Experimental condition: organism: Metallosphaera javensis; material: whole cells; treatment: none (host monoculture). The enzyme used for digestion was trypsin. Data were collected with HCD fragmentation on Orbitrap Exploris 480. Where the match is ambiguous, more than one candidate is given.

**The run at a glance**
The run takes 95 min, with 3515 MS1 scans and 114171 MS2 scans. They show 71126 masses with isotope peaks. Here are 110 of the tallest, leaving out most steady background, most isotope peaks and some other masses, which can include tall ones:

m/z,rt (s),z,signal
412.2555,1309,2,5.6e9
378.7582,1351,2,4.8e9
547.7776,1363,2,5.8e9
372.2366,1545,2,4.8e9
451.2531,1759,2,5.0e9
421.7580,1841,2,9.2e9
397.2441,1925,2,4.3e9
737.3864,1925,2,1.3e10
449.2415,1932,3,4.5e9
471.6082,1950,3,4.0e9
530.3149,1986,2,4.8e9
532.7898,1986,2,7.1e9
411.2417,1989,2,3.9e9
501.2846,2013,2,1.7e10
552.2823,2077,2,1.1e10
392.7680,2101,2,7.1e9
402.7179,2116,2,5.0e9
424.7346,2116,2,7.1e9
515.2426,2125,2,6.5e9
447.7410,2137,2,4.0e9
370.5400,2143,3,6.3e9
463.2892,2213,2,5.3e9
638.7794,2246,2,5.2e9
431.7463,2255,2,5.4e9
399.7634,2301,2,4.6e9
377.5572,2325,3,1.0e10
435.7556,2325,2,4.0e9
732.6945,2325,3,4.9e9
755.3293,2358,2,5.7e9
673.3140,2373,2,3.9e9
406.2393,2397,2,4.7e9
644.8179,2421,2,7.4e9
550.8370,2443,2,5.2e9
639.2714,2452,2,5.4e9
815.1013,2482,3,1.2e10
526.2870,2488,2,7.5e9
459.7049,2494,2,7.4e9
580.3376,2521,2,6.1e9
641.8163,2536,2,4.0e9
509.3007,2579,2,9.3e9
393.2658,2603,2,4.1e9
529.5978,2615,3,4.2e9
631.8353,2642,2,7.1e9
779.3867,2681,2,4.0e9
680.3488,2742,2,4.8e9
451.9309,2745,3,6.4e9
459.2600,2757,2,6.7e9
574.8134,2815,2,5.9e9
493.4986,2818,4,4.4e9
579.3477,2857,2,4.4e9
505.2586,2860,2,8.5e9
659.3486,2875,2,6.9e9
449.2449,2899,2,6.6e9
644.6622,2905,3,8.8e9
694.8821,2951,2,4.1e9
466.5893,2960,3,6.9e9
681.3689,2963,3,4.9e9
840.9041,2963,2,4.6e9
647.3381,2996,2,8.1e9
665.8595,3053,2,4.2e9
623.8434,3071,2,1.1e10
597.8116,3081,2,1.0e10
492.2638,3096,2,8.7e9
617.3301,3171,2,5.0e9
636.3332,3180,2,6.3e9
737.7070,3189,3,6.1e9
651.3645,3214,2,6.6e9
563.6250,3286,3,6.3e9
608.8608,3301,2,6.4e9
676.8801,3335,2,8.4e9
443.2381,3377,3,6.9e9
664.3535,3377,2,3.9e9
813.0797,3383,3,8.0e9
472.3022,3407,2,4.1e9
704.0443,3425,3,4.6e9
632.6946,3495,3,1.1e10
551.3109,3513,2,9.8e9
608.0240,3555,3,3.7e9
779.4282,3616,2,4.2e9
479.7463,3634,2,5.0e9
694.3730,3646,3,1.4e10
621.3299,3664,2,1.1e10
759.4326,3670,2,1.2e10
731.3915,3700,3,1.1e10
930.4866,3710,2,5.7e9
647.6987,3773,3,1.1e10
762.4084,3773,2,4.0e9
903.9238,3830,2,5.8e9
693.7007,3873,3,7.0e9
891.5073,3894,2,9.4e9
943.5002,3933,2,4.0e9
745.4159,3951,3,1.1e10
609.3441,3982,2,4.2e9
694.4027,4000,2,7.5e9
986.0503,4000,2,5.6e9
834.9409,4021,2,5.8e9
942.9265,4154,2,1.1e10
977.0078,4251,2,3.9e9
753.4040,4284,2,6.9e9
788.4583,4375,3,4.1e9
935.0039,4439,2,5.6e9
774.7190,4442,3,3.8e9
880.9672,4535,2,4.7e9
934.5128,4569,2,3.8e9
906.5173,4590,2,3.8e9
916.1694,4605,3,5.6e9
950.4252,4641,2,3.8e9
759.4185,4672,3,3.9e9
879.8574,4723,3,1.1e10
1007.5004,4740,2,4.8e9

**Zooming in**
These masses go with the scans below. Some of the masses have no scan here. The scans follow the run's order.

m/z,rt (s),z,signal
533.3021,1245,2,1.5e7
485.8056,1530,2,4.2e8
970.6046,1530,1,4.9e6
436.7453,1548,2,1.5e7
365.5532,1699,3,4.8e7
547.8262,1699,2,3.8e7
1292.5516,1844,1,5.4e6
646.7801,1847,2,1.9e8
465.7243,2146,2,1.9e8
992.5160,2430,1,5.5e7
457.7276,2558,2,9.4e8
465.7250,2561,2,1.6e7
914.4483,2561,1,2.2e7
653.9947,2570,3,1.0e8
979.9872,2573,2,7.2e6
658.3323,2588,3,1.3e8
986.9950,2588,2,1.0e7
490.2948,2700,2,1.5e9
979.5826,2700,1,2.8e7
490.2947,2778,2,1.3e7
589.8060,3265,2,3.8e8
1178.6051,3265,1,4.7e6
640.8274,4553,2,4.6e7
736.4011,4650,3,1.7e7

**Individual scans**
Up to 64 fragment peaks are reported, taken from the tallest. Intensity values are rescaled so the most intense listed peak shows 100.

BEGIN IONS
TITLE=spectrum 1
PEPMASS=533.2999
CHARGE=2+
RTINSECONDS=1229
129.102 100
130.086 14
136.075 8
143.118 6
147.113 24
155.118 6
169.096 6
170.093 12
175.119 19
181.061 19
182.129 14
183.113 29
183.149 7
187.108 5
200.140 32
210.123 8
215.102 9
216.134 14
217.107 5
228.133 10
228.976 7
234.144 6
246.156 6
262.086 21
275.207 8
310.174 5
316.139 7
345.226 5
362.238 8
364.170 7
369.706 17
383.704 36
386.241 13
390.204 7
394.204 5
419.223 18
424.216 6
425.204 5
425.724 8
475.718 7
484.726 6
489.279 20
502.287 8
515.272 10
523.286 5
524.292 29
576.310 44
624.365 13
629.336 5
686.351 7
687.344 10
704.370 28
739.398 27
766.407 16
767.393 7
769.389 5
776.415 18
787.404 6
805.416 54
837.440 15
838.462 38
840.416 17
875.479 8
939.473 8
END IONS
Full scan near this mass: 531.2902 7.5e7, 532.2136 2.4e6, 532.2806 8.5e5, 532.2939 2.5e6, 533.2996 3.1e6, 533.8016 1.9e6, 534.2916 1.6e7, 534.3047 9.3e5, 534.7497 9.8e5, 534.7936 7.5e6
Identified fragments: {"129.102": "y1-H2O", "130.086": "y1-NH3", "136.075": "immonium Y", "147.113": "y1", "200.140": "a2", "210.123": "b2-H2O", "228.133": "b2", "275.207": "y2", "310.174": "b3-NH3", "362.238": "y3", "424.216": "b4-H2O", "425.204": "b4-NH3", "523.286": "b5-H2O", "524.292": "p-H2O^2+", "624.365": "y5", "686.351": "b6-H2O", "687.344": "b6-NH3", "704.370": "b6", "739.398": "y6", "838.462": "y7"}
Call: QVVDVYSKK
ID confidence: 0.95

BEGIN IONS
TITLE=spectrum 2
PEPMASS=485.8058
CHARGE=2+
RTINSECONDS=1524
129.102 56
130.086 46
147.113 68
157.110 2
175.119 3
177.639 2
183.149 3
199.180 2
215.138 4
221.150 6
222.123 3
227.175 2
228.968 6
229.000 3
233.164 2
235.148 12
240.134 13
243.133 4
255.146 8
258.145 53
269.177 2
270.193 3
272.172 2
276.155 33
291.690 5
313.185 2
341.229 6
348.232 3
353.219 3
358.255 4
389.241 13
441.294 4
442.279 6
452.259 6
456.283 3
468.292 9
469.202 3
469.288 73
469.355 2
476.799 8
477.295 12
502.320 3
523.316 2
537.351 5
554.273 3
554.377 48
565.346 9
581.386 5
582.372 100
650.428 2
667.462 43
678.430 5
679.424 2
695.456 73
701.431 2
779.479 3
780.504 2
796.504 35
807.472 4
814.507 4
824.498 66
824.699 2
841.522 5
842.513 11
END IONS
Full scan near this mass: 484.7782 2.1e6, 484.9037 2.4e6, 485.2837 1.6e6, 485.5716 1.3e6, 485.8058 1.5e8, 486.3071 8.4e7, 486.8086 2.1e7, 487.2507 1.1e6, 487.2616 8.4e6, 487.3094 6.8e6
Identified fragments: {"129.102": "y1-H2O", "130.086": "y1-NH3", "147.113": "y1", "199.180": "internal IL-CO", "215.138": "internal LE-CO", "227.175": "internal IL", "235.148": "b4^2+", "243.133": "internal LE", "258.145": "y2-H2O", "270.193": "b2", "276.155": "y2", "291.690": "b5^2+", "313.185": "internal LAQ", "341.229": "b3", "348.232": "b6^2+", "389.241": "y3", "441.294": "a4", "452.259": "b4-NH3", "469.288": "b4", "476.799": "p-H2O^2+", "477.295": "p-NH3^2+", "502.320": "y4", "554.377": "a5", "565.346": "b5-NH3", "582.372": "b5", "667.462": "a6", "678.430": "b6-NH3", "695.456": "b6", "796.504": "a7", "807.472": "b7-NH3", "814.507": "y7", "824.498": "b7"}
Call: RLAQILEK
ID confidence: 0.99

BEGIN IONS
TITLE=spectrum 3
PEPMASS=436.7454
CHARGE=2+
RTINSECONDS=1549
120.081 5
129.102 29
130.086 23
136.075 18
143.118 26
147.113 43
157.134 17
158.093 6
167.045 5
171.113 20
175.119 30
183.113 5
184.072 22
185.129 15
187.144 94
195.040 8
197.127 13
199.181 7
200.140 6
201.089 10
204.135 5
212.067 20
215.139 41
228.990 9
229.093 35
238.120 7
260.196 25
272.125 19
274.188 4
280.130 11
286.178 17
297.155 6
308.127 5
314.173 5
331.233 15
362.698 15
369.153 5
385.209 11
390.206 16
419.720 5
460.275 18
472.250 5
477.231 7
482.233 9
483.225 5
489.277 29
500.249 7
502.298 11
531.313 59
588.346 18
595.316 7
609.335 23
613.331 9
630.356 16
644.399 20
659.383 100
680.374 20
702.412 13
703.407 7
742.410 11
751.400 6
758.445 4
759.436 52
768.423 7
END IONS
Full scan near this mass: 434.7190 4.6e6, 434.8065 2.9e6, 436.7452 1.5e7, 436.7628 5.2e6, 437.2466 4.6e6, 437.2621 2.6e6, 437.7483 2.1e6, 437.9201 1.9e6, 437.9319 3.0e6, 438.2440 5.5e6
Identified fragments: {"129.102": "y1-H2O", "130.086": "y1-NH3", "147.113": "y1", "212.067": "b2-NH3", "229.093": "b2", "260.196": "y2", "272.125": "internal AEA", "314.173": "internal IAE", "331.233": "y3", "385.209": "internal IAEA", "460.275": "y4", "531.313": "y5", "644.399": "y6", "758.445": "y7"}
Call: NNIAEAIK
ID confidence: 0.99
Likely interfering peptide: LGNNTIIK, 2+, precursor 436.76. Ions: b2 171.113, b5 500.249, b6 613.331, y6 702.412, y7 759.436

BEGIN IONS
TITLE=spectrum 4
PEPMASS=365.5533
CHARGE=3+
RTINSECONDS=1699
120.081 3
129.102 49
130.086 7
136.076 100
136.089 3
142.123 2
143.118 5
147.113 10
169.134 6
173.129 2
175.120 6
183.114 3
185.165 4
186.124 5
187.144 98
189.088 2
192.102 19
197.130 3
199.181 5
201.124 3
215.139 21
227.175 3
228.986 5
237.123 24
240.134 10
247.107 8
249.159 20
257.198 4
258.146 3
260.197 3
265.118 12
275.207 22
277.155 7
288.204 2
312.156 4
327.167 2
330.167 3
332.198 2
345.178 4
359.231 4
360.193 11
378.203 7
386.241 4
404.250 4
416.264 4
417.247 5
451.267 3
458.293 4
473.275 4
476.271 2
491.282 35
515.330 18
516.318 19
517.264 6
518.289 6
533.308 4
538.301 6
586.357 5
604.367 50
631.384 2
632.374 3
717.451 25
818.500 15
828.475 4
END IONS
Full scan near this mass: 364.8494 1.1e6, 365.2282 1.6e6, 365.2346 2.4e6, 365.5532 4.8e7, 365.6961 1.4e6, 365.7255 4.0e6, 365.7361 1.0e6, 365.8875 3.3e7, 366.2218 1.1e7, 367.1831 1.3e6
Identified fragments: {"129.102": "y1-H2O", "130.086": "y1-NH3", "136.076": "immonium Y", "147.113": "y1", "173.129": "internal LS-CO", "183.114": "internal LS-H2O", "187.144": "internal TI-CO", "197.130": "internal TI-H2O", "199.181": "internal IL-CO", "201.124": "internal LS", "215.139": "internal TI", "227.175": "internal IL", "237.123": "internal YT-CO", "240.134": "internal EK-H2O", "247.107": "internal YT-H2O", "249.159": "a2", "257.198": "y2-H2O", "258.146": "internal EK", "265.118": "internal YT", "275.207": "y2", "277.155": "b2", "312.156": "internal LSE-H2O", "327.167": "internal SEK-H2O", "330.167": "internal LSE", "345.178": "internal SEK", "359.231": "y6^2+", "360.193": "b3-H2O", "378.203": "b3", "386.241": "y3-H2O", "404.250": "y3", "473.275": "b4-H2O", "491.282": "b4", "586.357": "b5-H2O", "604.367": "b5", "717.451": "y6", "818.500": "y7"}
Call: IYTILSEKK
ID confidence: 0.99

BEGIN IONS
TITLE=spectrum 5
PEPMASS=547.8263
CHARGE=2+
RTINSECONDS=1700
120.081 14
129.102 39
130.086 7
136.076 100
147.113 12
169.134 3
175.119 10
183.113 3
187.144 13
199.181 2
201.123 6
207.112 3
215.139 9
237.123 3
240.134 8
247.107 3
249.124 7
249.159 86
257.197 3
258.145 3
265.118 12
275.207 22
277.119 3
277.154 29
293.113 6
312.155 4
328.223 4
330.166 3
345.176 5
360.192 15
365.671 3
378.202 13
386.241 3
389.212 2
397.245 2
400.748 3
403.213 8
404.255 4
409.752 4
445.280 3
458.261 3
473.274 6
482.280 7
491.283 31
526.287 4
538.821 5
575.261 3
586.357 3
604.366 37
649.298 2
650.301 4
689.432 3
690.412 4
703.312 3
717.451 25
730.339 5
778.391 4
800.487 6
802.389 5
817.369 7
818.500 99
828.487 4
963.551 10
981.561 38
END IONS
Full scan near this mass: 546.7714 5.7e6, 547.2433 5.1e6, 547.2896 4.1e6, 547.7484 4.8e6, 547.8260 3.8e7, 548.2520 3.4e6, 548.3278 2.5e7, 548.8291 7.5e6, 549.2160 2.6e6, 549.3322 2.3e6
The same neutral mass as scan 4, at another charge and at about the same time. The peaks in common include scan 4's b2, b3, b4, b5, y1, y2, y6 and y7.
Identified fragments: {"129.102": "y1-H2O", "130.086": "y1-NH3", "136.076": "immonium Y", "147.113": "y1", "183.113": "internal LS-H2O", "187.144": "internal TI-CO", "201.123": "internal LS", "215.139": "internal TI", "237.123": "internal YT-CO", "240.134": "internal EK-H2O", "247.107": "internal YT-H2O", "249.159": "a2", "257.197": "y2-H2O", "258.145": "internal EK", "265.118": "internal YT", "275.207": "y2", "277.154": "b2", "312.155": "internal LSE-H2O", "328.223": "internal TIL", "330.166": "internal LSE", "345.176": "internal SEK", "360.192": "b3-H2O", "378.202": "b3", "386.241": "y3-H2O", "400.748": "y7-H2O^2+", "409.752": "y7^2+", "458.261": "internal LSEK", "473.274": "b4-H2O", "482.280": "y8-H2O^2+", "491.283": "b4", "538.821": "p-H2O^2+", "586.357": "b5-H2O", "604.366": "b5", "717.451": "y6", "800.487": "y7-H2O", "818.500": "y7", "963.551": "y8-H2O", "981.561": "y8"}
Call: IYTILSEKK
ID confidence: 0.99

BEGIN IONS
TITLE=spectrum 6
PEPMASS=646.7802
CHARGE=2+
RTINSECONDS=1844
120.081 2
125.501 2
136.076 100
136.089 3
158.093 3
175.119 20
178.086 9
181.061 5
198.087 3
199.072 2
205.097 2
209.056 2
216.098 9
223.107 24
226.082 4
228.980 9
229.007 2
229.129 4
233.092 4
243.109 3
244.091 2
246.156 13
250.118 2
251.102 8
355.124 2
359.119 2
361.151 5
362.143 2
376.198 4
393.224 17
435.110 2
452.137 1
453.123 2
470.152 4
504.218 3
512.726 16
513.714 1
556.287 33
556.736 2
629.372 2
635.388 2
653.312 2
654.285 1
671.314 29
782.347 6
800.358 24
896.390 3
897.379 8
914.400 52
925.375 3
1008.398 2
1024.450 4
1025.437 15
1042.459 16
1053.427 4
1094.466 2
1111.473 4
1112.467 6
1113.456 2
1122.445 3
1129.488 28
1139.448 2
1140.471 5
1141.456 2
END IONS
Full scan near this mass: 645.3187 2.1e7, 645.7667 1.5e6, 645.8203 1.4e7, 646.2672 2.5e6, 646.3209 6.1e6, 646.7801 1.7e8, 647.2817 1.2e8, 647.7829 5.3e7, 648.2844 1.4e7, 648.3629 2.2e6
Identified fragments: {"120.081": "immonium F", "136.076": "immonium Y", "158.093": "y1-NH3", "175.119": "y1", "198.087": "internal SQ-H2O", "216.098": "internal SQ", "223.107": "a2", "226.082": "internal NE-H2O", "229.129": "y2-NH3", "233.092": "b2-H2O", "243.109": "internal QN", "244.091": "internal NE", "246.156": "y2", "251.102": "b2", "359.119": "internal NED", "361.151": "b3-H2O", "376.198": "y3-NH3", "393.224": "y3", "512.726": "y8-H2O^2+", "556.287": "y4", "556.736": "y9-NH3^2+", "654.285": "y5-NH3", "671.314": "y5", "782.347": "y6-H2O", "800.358": "y6", "896.390": "y7-H2O", "897.379": "y7-NH3", "914.400": "y7", "1024.450": "y8-H2O", "1025.437": "y8-NH3", "1042.459": "y8", "1111.473": "y9-H2O", "1112.467": "y9-NH3", "1129.488": "y9"}
Call: YSQNEDYFAR
ID confidence: 0.99

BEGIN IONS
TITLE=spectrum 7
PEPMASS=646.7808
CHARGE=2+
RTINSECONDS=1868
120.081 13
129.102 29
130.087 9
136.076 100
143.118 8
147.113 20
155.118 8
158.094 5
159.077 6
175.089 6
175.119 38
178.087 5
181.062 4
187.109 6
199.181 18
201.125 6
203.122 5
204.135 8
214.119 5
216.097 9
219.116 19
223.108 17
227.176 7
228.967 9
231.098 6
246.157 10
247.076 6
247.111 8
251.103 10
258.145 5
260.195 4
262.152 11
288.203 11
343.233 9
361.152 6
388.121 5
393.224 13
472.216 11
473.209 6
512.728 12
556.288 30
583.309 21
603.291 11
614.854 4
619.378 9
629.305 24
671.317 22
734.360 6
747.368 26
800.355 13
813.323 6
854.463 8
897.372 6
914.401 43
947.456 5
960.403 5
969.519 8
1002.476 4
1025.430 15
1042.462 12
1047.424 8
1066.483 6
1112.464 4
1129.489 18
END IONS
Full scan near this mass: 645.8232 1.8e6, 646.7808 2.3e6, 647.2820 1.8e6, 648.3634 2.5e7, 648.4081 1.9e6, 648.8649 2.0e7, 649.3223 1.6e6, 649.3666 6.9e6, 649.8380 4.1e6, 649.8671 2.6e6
Same precursor as scan 6 and at about the same time. The peaks in common include scan 6's y2, y3, y4, y5, y6, y7, y8 and y9.
Identified fragments: {"120.081": "immonium F", "136.076": "immonium Y", "158.094": "y1-NH3", "175.119": "y1", "216.097": "internal SQ", "223.108": "a2", "246.157": "y2", "251.103": "b2", "361.152": "b3-H2O", "393.224": "y3", "512.728": "y8-H2O^2+", "556.288": "y4", "671.317": "y5", "800.355": "y6", "897.372": "y7-NH3", "914.401": "y7", "1025.430": "y8-NH3", "1042.462": "y8", "1112.464": "y9-NH3", "1129.489": "y9"}
Call: YSQNEDYFAR
ID confidence: 0.99

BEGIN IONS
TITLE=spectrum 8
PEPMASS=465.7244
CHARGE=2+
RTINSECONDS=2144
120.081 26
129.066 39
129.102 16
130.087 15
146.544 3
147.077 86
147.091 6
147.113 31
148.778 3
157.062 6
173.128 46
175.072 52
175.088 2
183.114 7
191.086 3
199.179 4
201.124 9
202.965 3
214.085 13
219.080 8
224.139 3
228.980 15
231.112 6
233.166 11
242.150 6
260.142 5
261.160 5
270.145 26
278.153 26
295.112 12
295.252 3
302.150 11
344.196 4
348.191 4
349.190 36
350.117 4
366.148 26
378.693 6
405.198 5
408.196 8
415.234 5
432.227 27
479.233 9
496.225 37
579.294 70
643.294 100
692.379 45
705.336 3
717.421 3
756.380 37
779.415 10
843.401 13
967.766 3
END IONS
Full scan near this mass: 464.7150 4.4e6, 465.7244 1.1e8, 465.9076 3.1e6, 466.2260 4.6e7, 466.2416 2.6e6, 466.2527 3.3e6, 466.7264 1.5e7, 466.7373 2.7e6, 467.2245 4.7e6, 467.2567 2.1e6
Identified fragments: {"120.081": "immonium F", "129.102": "y1-H2O", "130.087": "y1-NH3", "147.077": "a2", "147.113": "y1", "157.062": "b2-H2O", "173.128": "internal SL-CO", "175.072": "b2", "183.114": "internal SL-H2O", "191.086": "internal M(ox)A-CO", "201.124": "internal SL", "219.080": "internal M(ox)A", "233.166": "internal LF-CO", "260.142": "y2-H2O", "261.160": "internal LF", "270.145": "b3-H2O", "278.153": "y2", "295.112": "internal FM(ox)", "348.191": "internal SLF", "349.190": "y3", "366.148": "internal FM(ox)A", "378.693": "y6^2+", "408.196": "internal LFM(ox)", "432.227": "y4-CH4SO", "479.233": "internal LFM(ox)A", "496.225": "y4", "579.294": "y5-CH4SO", "643.294": "y5", "692.379": "y6-CH4SO", "756.380": "y6", "779.415": "y7-CH4SO"}
Call: SSLFM(ox)AMK
ID confidence: 0.99

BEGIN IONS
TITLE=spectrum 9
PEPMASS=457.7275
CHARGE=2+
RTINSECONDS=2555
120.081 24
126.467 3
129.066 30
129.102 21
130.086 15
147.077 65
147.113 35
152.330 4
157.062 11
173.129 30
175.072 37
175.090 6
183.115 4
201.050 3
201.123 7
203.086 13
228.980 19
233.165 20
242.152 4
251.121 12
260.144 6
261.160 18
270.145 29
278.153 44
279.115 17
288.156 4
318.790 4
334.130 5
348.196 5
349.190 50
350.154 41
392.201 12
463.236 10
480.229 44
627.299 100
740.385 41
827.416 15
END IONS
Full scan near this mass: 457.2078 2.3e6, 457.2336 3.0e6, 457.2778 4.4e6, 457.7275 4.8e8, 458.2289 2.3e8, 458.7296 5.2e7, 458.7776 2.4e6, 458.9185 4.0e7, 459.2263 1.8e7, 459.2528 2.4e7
Against scan 8, this peptide measures about 15.99 Da lighter. Recurring here: that scan's b2, y1, y2 and y3. Moved by the same mass: that scan's y4 to 480.229, y5 to 627.299, y6 to 740.385.
Identified fragments: {"120.081": "immonium F", "129.102": "y1-H2O", "130.086": "y1-NH3", "147.077": "a2", "147.113": "y1", "157.062": "b2-H2O", "173.129": "internal SL-CO", "175.072": "b2", "175.090": "internal MA-CO", "183.115": "internal SL-H2O", "201.123": "internal SL", "203.086": "internal MA", "233.165": "internal LF-CO", "251.121": "internal FM-CO", "260.144": "y2-H2O", "261.160": "internal LF", "270.145": "b3-H2O", "278.153": "y2", "279.115": "internal FM", "288.156": "b3", "349.190": "y3", "350.154": "internal FMA", "392.201": "internal LFM", "463.236": "internal LFMA", "480.229": "y4", "627.299": "y5", "740.385": "y6", "827.416": "y7"}
Call: SSLFMAMK
ID confidence: 0.99

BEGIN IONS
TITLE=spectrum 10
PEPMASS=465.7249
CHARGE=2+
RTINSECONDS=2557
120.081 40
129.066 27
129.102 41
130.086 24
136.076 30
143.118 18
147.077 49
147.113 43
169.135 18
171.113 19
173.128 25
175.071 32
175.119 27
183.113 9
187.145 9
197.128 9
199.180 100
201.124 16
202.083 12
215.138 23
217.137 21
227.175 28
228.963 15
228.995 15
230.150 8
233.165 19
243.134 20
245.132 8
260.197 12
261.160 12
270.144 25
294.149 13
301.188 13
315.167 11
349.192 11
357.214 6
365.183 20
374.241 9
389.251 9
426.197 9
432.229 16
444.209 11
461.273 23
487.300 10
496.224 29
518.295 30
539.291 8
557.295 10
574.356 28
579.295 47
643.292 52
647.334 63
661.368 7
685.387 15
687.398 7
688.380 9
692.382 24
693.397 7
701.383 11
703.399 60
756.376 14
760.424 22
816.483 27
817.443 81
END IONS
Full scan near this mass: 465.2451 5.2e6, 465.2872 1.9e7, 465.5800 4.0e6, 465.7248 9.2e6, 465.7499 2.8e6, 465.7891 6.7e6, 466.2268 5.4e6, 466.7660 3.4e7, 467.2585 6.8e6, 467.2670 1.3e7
Same precursor as scan 8, but 7 min later. A modification may sit on another residue here, which would move the fragments between the two sites. Recurring here: that scan's b2, y1, y4, y5 and y6.
Identified fragments: {"120.081": "immonium F", "129.102": "y1-H2O", "130.086": "y1-NH3", "147.077": "a2", "147.113": "y1", "175.071": "b2", "230.150": "y2-CH4SO", "270.144": "b3-H2O", "294.149": "y2", "301.188": "y3-CH4SO", "365.183": "y3", "432.229": "y4-CH4SO", "496.224": "y4", "579.295": "y5-CH4SO", "643.292": "y5", "692.382": "y6-CH4SO", "756.376": "y6"}
Call: SSLFMAM(ox)K
ID confidence: 0.95
Likely interfering peptide: LLELSNIK, 2+, precursor 465.29. Ions: b2 227.175, y2 260.197, y3 374.241, y4 461.273, y5 574.356, y6 703.399, y7 816.483

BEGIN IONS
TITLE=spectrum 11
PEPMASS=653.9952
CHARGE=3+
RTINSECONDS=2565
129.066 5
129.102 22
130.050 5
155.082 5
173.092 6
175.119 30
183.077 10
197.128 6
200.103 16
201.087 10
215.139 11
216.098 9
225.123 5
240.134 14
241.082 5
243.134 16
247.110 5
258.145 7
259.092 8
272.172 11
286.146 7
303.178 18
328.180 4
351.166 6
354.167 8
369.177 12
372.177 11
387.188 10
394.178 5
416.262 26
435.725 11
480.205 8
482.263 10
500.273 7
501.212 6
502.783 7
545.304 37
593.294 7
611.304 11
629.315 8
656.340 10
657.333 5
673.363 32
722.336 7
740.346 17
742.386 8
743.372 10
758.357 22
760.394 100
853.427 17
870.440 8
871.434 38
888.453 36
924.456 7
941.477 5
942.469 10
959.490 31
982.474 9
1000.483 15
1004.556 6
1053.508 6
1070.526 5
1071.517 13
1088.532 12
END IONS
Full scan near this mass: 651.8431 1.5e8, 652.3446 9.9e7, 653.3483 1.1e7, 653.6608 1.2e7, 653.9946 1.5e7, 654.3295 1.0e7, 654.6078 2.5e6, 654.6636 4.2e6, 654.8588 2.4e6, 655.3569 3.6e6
Identified fragments: {"173.092": "internal EA-CO", "175.119": "y1", "183.077": "internal EA-H2O", "200.103": "internal AQ", "201.087": "internal EA", "215.139": "internal EI-CO", "216.098": "internal QS", "225.123": "internal EI-H2O", "240.134": "b2-H2O", "241.082": "internal EE-H2O", "243.134": "internal EI", "258.145": "b2", "259.092": "internal EE", "303.178": "y2", "328.180": "y5-H2O^2+", "354.167": "internal EIE-H2O", "369.177": "b3-H2O", "372.177": "internal EIE", "387.188": "b3", "416.262": "y3", "435.725": "y7-H2O^2+", "482.263": "b4-H2O", "500.273": "b4", "545.304": "y4", "611.304": "b5-H2O", "629.315": "b5", "656.340": "y5-NH3", "673.363": "y5", "740.346": "b6-H2O", "742.386": "y6-H2O", "743.372": "y6-NH3", "758.357": "b6", "760.394": "y6", "853.427": "b7-H2O", "870.440": "y7-H2O", "871.434": "b7", "888.453": "y7", "941.477": "y8-H2O", "942.469": "y8-NH3", "959.490": "y8", "982.474": "b8-H2O", "1000.483": "b8", "1053.508": "b9-H2O", "1070.526": "y9-H2O", "1071.517": "b9", "1088.532": "y9"}
Call: EKEIEELEAQSQELQR picked at isotope +1
ID confidence: 0.99

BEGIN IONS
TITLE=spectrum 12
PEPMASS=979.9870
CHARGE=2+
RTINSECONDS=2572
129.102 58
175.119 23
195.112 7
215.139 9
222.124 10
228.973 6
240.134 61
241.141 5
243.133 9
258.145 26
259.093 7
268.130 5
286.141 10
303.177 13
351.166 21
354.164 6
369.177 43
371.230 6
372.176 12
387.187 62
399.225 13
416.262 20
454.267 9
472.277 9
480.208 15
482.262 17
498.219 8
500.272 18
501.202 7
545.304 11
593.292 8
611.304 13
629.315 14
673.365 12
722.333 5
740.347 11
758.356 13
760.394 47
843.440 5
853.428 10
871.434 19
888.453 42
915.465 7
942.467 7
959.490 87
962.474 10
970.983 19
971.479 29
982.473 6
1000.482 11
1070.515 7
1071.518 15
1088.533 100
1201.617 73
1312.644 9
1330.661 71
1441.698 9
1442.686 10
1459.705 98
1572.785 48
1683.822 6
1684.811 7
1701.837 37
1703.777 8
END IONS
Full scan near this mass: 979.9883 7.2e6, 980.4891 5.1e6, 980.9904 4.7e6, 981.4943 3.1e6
Identified fragments: {"175.119": "y1", "215.139": "internal EI-CO", "240.134": "b2-H2O", "243.133": "internal EI", "258.145": "b2", "259.093": "internal EE", "303.177": "y2", "354.164": "internal EIE-H2O", "369.177": "b3-H2O", "371.230": "internal KEI", "372.176": "internal EIE", "387.187": "b3", "416.262": "y3", "472.277": "a4", "482.262": "b4-H2O", "500.272": "b4", "545.304": "y4", "611.304": "b5-H2O", "629.315": "b5", "673.365": "y5", "740.347": "b6-H2O", "758.356": "b6", "760.394": "y6", "843.440": "a7", "853.428": "b7-H2O", "871.434": "b7", "888.453": "y7", "915.465": "y15^2+", "942.467": "y8-NH3", "959.490": "y8", "970.983": "p-H2O^2+", "971.479": "p-NH3^2+", "982.473": "b8-H2O", "1000.482": "b8", "1070.515": "y9-H2O", "1071.518": "b9", "1088.533": "y9", "1201.617": "y10", "1312.644": "y11-H2O", "1330.661": "y11", "1441.698": "y12-H2O", "1442.686": "y12-NH3", "1459.705": "y12", "1572.785": "y13", "1683.822": "y14-H2O", "1684.811": "y14-NH3", "1701.837": "y14"}
Call: EKEIEELEAQSQELQR
ID confidence: 0.99

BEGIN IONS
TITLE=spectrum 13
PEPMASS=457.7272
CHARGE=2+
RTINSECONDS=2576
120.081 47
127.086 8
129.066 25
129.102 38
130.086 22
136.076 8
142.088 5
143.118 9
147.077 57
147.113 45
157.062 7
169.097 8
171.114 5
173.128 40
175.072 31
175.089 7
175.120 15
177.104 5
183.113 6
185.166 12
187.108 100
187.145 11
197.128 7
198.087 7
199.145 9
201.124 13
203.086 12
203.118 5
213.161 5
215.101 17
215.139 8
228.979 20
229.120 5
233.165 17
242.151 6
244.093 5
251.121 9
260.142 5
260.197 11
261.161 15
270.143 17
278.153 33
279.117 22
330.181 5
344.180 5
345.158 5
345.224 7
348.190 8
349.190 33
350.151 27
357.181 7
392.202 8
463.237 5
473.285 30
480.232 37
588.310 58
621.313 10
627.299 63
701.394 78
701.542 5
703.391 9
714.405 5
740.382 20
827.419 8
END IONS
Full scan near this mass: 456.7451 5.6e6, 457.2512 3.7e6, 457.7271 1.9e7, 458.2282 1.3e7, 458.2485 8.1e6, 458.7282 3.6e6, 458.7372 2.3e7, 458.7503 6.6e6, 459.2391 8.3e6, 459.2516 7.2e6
The same precursor as scan 9 and at about the same time. Shared peaks include that scan's b2, y1, y2, y3, y4, y5, y6 and y7.
Identified fragments: {"120.081": "immonium F", "129.102": "y1-H2O", "130.086": "y1-NH3", "147.077": "a2", "147.113": "y1", "157.062": "b2-H2O", "175.072": "b2", "260.142": "y2-H2O", "270.143": "b3-H2O", "278.153": "y2", "330.181": "internal SLF-H2O", "348.190": "internal SLF", "349.190": "y3", "350.151": "internal FMA", "392.202": "internal LFM", "463.237": "internal LFMA", "480.232": "y4", "627.299": "y5", "740.382": "y6", "827.419": "y7"}
Call: SSLFMAMK
ID confidence: 0.99
Likely interfering peptide: DVIDQLRG, 2+, precursor 458.25. Ions: b2 215.101, y3 345.224, y4 473.285, y5 588.310, y6 701.394

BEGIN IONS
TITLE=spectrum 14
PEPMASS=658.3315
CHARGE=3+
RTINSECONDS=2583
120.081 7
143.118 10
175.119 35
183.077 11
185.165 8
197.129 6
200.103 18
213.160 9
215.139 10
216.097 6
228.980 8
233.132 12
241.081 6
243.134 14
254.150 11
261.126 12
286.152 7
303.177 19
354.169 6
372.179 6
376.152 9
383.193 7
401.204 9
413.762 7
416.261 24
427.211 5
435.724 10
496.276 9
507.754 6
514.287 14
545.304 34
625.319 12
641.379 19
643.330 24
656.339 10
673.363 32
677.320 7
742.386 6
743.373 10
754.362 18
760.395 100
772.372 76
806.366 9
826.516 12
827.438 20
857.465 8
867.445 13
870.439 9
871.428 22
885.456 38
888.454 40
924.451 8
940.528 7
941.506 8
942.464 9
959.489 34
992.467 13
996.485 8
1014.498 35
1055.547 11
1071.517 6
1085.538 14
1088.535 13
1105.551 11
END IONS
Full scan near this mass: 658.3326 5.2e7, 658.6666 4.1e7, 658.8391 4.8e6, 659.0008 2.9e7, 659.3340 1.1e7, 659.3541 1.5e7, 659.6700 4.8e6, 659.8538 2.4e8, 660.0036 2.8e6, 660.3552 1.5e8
Relative to scan 12, this peptide measures about 14.01 Da heavier. Shared peaks include scan 12's y2, y3, y4, y5, y6, y7, y8 and y9. Shifted by that mass: that scan's b3 to 401.204, b4 to 514.287, b5 to 643.330, b6 to 772.372, b7 to 885.456.
Identified fragments: {"175.119": "y1", "200.103": "internal AQ", "215.139": "internal EI-CO", "216.097": "internal QS", "243.134": "internal EI", "254.150": "b2-H2O", "286.152": "y2-NH3", "303.177": "y2", "354.169": "internal EIE-H2O", "372.179": "internal EIE", "383.193": "b3-H2O", "401.204": "b3", "416.261": "y3", "435.724": "y7-H2O^2+", "496.276": "b4-H2O", "507.754": "b8^2+", "514.287": "b4", "545.304": "y4", "625.319": "b5-H2O", "643.330": "b5", "656.339": "y5-NH3", "673.363": "y5", "742.386": "y6-H2O", "743.373": "y6-NH3", "754.362": "b6-H2O", "760.395": "y6", "772.372": "b6", "857.465": "a7", "867.445": "b7-H2O", "870.439": "y7-H2O", "871.428": "y7-NH3", "885.456": "b7", "888.454": "y7", "942.464": "y8-NH3", "959.489": "y8", "996.485": "b8-H2O", "1014.498": "b8", "1071.517": "y9-NH3", "1085.538": "b9", "1088.535": "y9"}
Call: EK(me)EIEELEAQSQELQR
ID confidence: 0.65
Alternative assignments: E(me)KEIEELEAQSQELQR (0.20)

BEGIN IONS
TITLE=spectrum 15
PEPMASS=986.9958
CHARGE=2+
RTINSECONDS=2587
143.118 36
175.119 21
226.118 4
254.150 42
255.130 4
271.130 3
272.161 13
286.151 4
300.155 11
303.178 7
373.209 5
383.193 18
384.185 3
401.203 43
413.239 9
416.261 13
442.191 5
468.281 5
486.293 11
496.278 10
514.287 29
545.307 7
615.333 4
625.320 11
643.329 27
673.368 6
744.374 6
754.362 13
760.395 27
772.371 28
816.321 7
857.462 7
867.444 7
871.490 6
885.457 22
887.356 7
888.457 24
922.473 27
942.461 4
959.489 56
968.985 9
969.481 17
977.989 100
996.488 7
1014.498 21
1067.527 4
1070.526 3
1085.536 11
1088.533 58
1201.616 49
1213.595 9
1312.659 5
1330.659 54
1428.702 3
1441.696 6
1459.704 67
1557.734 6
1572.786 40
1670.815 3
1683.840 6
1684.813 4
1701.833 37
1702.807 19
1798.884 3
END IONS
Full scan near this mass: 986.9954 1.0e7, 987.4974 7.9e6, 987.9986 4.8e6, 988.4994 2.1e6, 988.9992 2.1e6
Relative to scan 12, the neutral mass is about 14.02 Da heavier. The peaks in common include scan 12's y7, y8, y9, y10, y11, y12, y13 and y14. Shifted by that mass: that scan's b2 to 272.161, b3 to 401.203, b4 to 514.287, b5 to 643.329, b6 to 772.371.
Identified fragments: {"175.119": "y1", "254.150": "b2-H2O", "272.161": "b2", "286.151": "y2-NH3", "303.178": "y2", "373.209": "a3", "383.193": "b3-H2O", "401.203": "b3", "416.261": "y3", "486.293": "a4", "496.278": "b4-H2O", "514.287": "b4", "545.307": "y4", "615.333": "a5", "625.320": "b5-H2O", "643.329": "b5", "673.368": "y5", "744.374": "a6", "754.362": "b6-H2O", "760.395": "y6", "772.371": "b6", "857.462": "a7", "867.444": "b7-H2O", "885.457": "b7", "888.457": "y7", "922.473": "y15^2+", "942.461": "y8-NH3", "959.489": "y8", "977.989": "p-H2O^2+", "996.488": "b8-H2O", "1014.498": "b8", "1067.527": "b9-H2O", "1070.526": "y9-H2O", "1085.536": "b9", "1088.533": "y9", "1201.616": "y10", "1213.595": "b10", "1312.659": "y11-H2O", "1330.659": "y11", "1441.696": "y12-H2O", "1459.704": "y12", "1557.734": "b13", "1572.786": "y13", "1670.815": "b14", "1684.813": "y14-NH3", "1701.833": "y14", "1798.884": "b15"}
Call: EK(me)EIEELEAQSQELQR
ID confidence: 0.85

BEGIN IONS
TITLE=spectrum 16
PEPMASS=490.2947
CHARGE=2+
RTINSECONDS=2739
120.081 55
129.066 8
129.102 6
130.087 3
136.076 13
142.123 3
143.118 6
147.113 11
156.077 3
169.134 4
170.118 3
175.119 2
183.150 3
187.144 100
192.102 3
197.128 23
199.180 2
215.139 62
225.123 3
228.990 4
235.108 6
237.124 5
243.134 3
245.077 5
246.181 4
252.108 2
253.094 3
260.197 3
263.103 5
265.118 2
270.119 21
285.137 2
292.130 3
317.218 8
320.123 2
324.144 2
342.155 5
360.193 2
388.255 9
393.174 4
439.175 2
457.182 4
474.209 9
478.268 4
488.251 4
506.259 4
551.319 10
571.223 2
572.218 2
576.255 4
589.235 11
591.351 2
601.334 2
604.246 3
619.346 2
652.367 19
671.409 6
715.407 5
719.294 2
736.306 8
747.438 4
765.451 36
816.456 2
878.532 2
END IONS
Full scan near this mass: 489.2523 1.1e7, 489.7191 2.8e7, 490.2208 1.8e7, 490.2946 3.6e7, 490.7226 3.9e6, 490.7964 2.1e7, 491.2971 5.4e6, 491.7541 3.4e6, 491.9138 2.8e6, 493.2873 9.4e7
Identified fragments: {"129.066": "internal AG", "129.102": "y1-H2O", "130.087": "y1-NH3", "136.076": "immonium Y", "147.113": "y1", "187.144": "a2", "197.128": "b2-H2O", "215.139": "b2", "235.108": "internal YA", "237.124": "internal TY-CO", "260.197": "y2", "265.118": "internal TY", "292.130": "internal YAG", "317.218": "y3", "388.255": "y4", "393.174": "internal TYAG", "551.319": "y5", "652.367": "y6", "747.438": "y7-H2O", "765.451": "y7", "878.532": "y8"}
Call: TLLTYAGIK
ID confidence: 0.99

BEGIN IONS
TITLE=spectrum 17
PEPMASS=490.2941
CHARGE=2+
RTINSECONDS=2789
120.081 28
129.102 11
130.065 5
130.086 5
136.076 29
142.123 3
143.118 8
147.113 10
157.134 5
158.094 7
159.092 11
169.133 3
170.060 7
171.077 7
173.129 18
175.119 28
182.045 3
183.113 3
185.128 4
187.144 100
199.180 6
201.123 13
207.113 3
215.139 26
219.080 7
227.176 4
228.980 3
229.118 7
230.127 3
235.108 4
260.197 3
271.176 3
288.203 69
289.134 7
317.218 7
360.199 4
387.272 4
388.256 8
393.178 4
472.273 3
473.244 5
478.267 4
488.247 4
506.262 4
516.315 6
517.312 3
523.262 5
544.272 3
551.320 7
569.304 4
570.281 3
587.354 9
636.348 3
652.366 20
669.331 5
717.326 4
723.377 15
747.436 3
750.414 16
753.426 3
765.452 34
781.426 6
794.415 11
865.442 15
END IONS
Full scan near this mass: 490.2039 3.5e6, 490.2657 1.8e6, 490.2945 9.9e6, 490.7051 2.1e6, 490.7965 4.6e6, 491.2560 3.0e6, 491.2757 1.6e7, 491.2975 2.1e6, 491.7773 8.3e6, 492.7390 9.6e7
The same precursor as scan 16. The peaks in common include scan 16's b2, y1, y2, y3, y4, y5, y6 and y7.
Identified fragments: {"129.102": "y1-H2O", "130.086": "y1-NH3", "136.076": "immonium Y", "147.113": "y1", "187.144": "a2", "215.139": "b2", "260.197": "y2", "317.218": "y3", "388.256": "y4", "393.178": "internal TYAG", "551.320": "y5", "652.366": "y6", "747.436": "y7-H2O", "765.452": "y7"}
Call: TLLTYAGIK
ID confidence: 0.99

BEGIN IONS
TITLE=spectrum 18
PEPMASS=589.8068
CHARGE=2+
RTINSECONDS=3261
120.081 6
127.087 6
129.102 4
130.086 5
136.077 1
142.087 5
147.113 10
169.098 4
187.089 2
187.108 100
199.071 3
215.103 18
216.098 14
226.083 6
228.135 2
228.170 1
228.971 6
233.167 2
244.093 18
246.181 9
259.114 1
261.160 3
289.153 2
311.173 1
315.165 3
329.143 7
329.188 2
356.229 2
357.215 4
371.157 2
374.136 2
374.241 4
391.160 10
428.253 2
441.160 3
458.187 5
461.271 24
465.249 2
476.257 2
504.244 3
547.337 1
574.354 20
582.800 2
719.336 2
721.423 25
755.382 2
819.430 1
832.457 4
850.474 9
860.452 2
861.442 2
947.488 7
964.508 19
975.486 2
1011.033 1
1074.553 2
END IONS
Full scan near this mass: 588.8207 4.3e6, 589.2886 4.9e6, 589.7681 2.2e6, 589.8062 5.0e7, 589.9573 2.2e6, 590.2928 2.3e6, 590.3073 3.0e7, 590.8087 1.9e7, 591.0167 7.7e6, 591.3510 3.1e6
Identified fragments: {"120.081": "immonium F", "129.102": "y1-H2O", "130.086": "y1-NH3", "147.113": "y1", "187.108": "a2", "215.103": "b2", "216.098": "internal SQ", "226.083": "internal NE-H2O", "228.135": "internal QV", "228.170": "y2-H2O", "233.167": "internal FL-CO", "244.093": "internal NE", "246.181": "y2", "261.160": "internal FL", "315.165": "internal SQV", "329.143": "b3", "356.229": "y3-H2O", "357.215": "y3-NH3", "374.241": "y3", "391.160": "internal NEF", "428.253": "internal LSQV", "441.160": "b4-NH3", "458.187": "b4", "461.271": "y4", "504.244": "internal NEFL", "574.354": "y5", "721.423": "y6", "832.457": "y7-H2O", "850.474": "y7", "947.488": "y8-NH3", "964.508": "y8"}
Call: DVNEFLSQVK
ID confidence: 0.99

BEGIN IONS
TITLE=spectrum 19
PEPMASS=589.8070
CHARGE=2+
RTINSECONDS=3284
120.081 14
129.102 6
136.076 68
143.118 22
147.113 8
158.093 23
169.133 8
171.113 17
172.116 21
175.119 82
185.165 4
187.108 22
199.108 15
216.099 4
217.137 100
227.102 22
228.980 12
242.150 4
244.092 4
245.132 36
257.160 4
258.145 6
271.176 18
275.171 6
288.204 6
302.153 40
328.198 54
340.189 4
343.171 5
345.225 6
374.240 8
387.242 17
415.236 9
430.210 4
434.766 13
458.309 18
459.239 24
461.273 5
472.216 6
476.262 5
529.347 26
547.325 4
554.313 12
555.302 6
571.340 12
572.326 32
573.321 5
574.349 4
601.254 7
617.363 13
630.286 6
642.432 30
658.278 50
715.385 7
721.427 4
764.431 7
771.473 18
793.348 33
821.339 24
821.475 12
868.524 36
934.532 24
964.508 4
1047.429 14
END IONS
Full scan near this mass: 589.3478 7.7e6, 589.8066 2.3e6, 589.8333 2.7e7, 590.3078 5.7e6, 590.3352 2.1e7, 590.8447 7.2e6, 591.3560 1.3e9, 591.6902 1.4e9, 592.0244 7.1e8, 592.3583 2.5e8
The same precursor as scan 18 and at about the same time. Recurring here: that scan's y1, y3, y4, y5, y6 and y8.
Identified fragments: {"120.081": "immonium F", "129.102": "y1-H2O", "147.113": "y1", "187.108": "a2", "374.240": "y3", "461.273": "y4", "574.349": "y5", "721.427": "y6", "964.508": "y8"}
Call: DVNEFLSQVK
ID confidence: 0.55
Alternative assignments: DVNEFLSVQK (0.30)

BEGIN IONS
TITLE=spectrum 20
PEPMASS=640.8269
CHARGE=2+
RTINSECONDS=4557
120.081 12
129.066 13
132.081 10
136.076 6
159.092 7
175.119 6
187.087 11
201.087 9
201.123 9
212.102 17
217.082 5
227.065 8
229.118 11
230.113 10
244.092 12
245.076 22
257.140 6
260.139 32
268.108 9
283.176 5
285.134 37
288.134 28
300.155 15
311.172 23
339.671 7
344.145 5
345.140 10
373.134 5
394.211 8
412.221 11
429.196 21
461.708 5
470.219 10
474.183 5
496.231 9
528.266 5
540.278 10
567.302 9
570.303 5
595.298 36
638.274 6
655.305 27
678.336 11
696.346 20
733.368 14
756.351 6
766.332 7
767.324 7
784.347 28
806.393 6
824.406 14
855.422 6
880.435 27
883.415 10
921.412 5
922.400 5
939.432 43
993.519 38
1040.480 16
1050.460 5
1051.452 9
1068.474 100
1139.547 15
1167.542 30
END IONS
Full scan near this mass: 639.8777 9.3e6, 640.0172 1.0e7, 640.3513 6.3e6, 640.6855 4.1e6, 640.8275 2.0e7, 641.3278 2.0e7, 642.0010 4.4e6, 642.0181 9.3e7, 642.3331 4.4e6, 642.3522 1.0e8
Identified fragments: {"120.081": "immonium F", "136.076": "immonium Y", "159.092": "immonium W", "175.119": "y1", "260.139": "a2", "288.134": "b2", "570.303": "y4", "733.368": "y5", "880.435": "y6", "993.519": "y7"}
Call: TWLFYTFFR
ID confidence: 0.99

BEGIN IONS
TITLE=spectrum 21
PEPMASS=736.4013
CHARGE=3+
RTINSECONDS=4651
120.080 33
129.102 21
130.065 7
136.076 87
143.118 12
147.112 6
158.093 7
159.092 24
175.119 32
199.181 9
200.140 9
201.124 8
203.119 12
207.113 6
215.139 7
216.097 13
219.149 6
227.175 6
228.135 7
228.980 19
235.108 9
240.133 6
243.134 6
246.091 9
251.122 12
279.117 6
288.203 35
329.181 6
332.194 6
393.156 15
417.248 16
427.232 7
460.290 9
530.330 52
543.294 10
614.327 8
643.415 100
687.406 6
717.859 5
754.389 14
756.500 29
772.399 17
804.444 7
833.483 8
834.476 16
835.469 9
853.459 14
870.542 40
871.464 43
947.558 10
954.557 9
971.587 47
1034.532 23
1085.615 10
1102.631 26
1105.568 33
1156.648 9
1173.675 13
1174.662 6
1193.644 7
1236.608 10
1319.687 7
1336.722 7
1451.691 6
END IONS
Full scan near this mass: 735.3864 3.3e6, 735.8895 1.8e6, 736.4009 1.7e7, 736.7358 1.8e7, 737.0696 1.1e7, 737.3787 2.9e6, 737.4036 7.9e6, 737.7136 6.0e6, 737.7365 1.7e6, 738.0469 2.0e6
Identified fragments: {"136.076": "immonium Y", "158.093": "y1-NH3", "159.092": "immonium W", "175.119": "y1", "199.181": "internal II-CO", "200.140": "internal NI-CO", "201.124": "internal TV", "207.113": "internal YA-CO", "215.139": "internal LE-CO", "216.097": "internal TN", "227.175": "internal II", "228.135": "internal NI", "235.108": "internal YA", "243.134": "internal LE", "288.203": "y2", "329.181": "internal TNI", "417.248": "y3", "427.232": "b8-H2O^2+", "530.330": "y4", "543.294": "b4", "614.327": "b5", "643.415": "y5", "754.389": "b7-H2O", "756.500": "y6", "772.399": "b7", "853.459": "b8-H2O", "870.542": "y7", "871.464": "b8", "954.557": "y8-NH3", "971.587": "y8", "1034.532": "b9", "1102.631": "y9", "1105.568": "b10", "1156.648": "y10-NH3", "1173.675": "y10", "1236.608": "b11", "1336.722": "y11", "1451.691": "b13"}
Call: KDLWAGTVYAMTNIILEIR
ID confidence: 0.99

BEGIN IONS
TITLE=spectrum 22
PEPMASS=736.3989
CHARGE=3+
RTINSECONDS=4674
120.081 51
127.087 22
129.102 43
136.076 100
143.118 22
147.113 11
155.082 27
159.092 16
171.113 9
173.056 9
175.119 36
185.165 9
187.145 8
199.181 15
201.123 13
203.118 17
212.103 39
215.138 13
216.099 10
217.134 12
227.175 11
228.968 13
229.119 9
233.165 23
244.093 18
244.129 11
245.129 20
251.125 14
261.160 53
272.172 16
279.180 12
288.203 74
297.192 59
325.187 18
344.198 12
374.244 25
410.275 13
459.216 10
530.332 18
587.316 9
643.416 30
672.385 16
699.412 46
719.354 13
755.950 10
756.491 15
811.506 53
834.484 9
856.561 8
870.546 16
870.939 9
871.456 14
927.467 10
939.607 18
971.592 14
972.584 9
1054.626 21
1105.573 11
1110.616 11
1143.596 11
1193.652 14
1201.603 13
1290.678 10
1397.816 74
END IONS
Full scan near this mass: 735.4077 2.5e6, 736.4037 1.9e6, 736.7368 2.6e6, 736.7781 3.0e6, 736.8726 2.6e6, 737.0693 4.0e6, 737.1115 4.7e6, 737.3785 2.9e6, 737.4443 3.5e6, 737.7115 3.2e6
The same precursor as scan 21 and at about the same time. Shared peaks include that scan's b10, y1, y2, y4, y5, y6, y7 and y8.
Identified fragments: {"136.076": "immonium Y", "159.092": "immonium W", "175.119": "y1", "244.129": "b2", "288.203": "y2", "530.332": "y4", "643.416": "y5", "756.491": "y6", "870.546": "y7", "871.456": "b8", "971.592": "y8", "1105.573": "b10"}
Call: KDLWAGTVYAMTNIILEIR
ID confidence: 0.99
Likely interfering peptide: GPGIIFLIPFVDKPIVVDLR, 3+, precursor 736.78. Ions: b2 155.082, b3 212.103, b4 325.187, b8 811.506, y9 1054.626, b13 1397.816

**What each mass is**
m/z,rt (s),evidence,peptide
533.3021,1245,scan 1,QVVDVYSKK
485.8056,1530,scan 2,RLAQILEK
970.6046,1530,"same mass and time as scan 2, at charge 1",RLAQILEK
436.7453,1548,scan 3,NNIAEAIK
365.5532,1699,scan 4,IYTILSEKK
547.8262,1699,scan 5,IYTILSEKK
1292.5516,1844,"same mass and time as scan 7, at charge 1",YSQNEDYFAR
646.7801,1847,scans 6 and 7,YSQNEDYFAR
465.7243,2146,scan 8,SSLFM(ox)AMK
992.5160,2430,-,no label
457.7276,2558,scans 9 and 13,SSLFMAMK
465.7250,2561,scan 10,SSLFMAM(ox)K
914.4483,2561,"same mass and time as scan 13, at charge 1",SSLFMAMK
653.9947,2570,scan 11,EKEIEELEAQSQELQR picked at isotope +1
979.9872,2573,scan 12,EKEIEELEAQSQELQR
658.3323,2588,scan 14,EK(me)EIEELEAQSQELQR (site uncertain)
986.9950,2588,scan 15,EK(me)EIEELEAQSQELQR
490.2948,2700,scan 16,TLLTYAGIK
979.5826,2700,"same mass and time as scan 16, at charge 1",TLLTYAGIK
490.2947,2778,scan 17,TLLTYAGIK
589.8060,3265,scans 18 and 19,DVNEFLSQVK
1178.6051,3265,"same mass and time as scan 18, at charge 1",DVNEFLSQVK
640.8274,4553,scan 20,TWLFYTFFR
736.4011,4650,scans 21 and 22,KDLWAGTVYAMTNIILEIR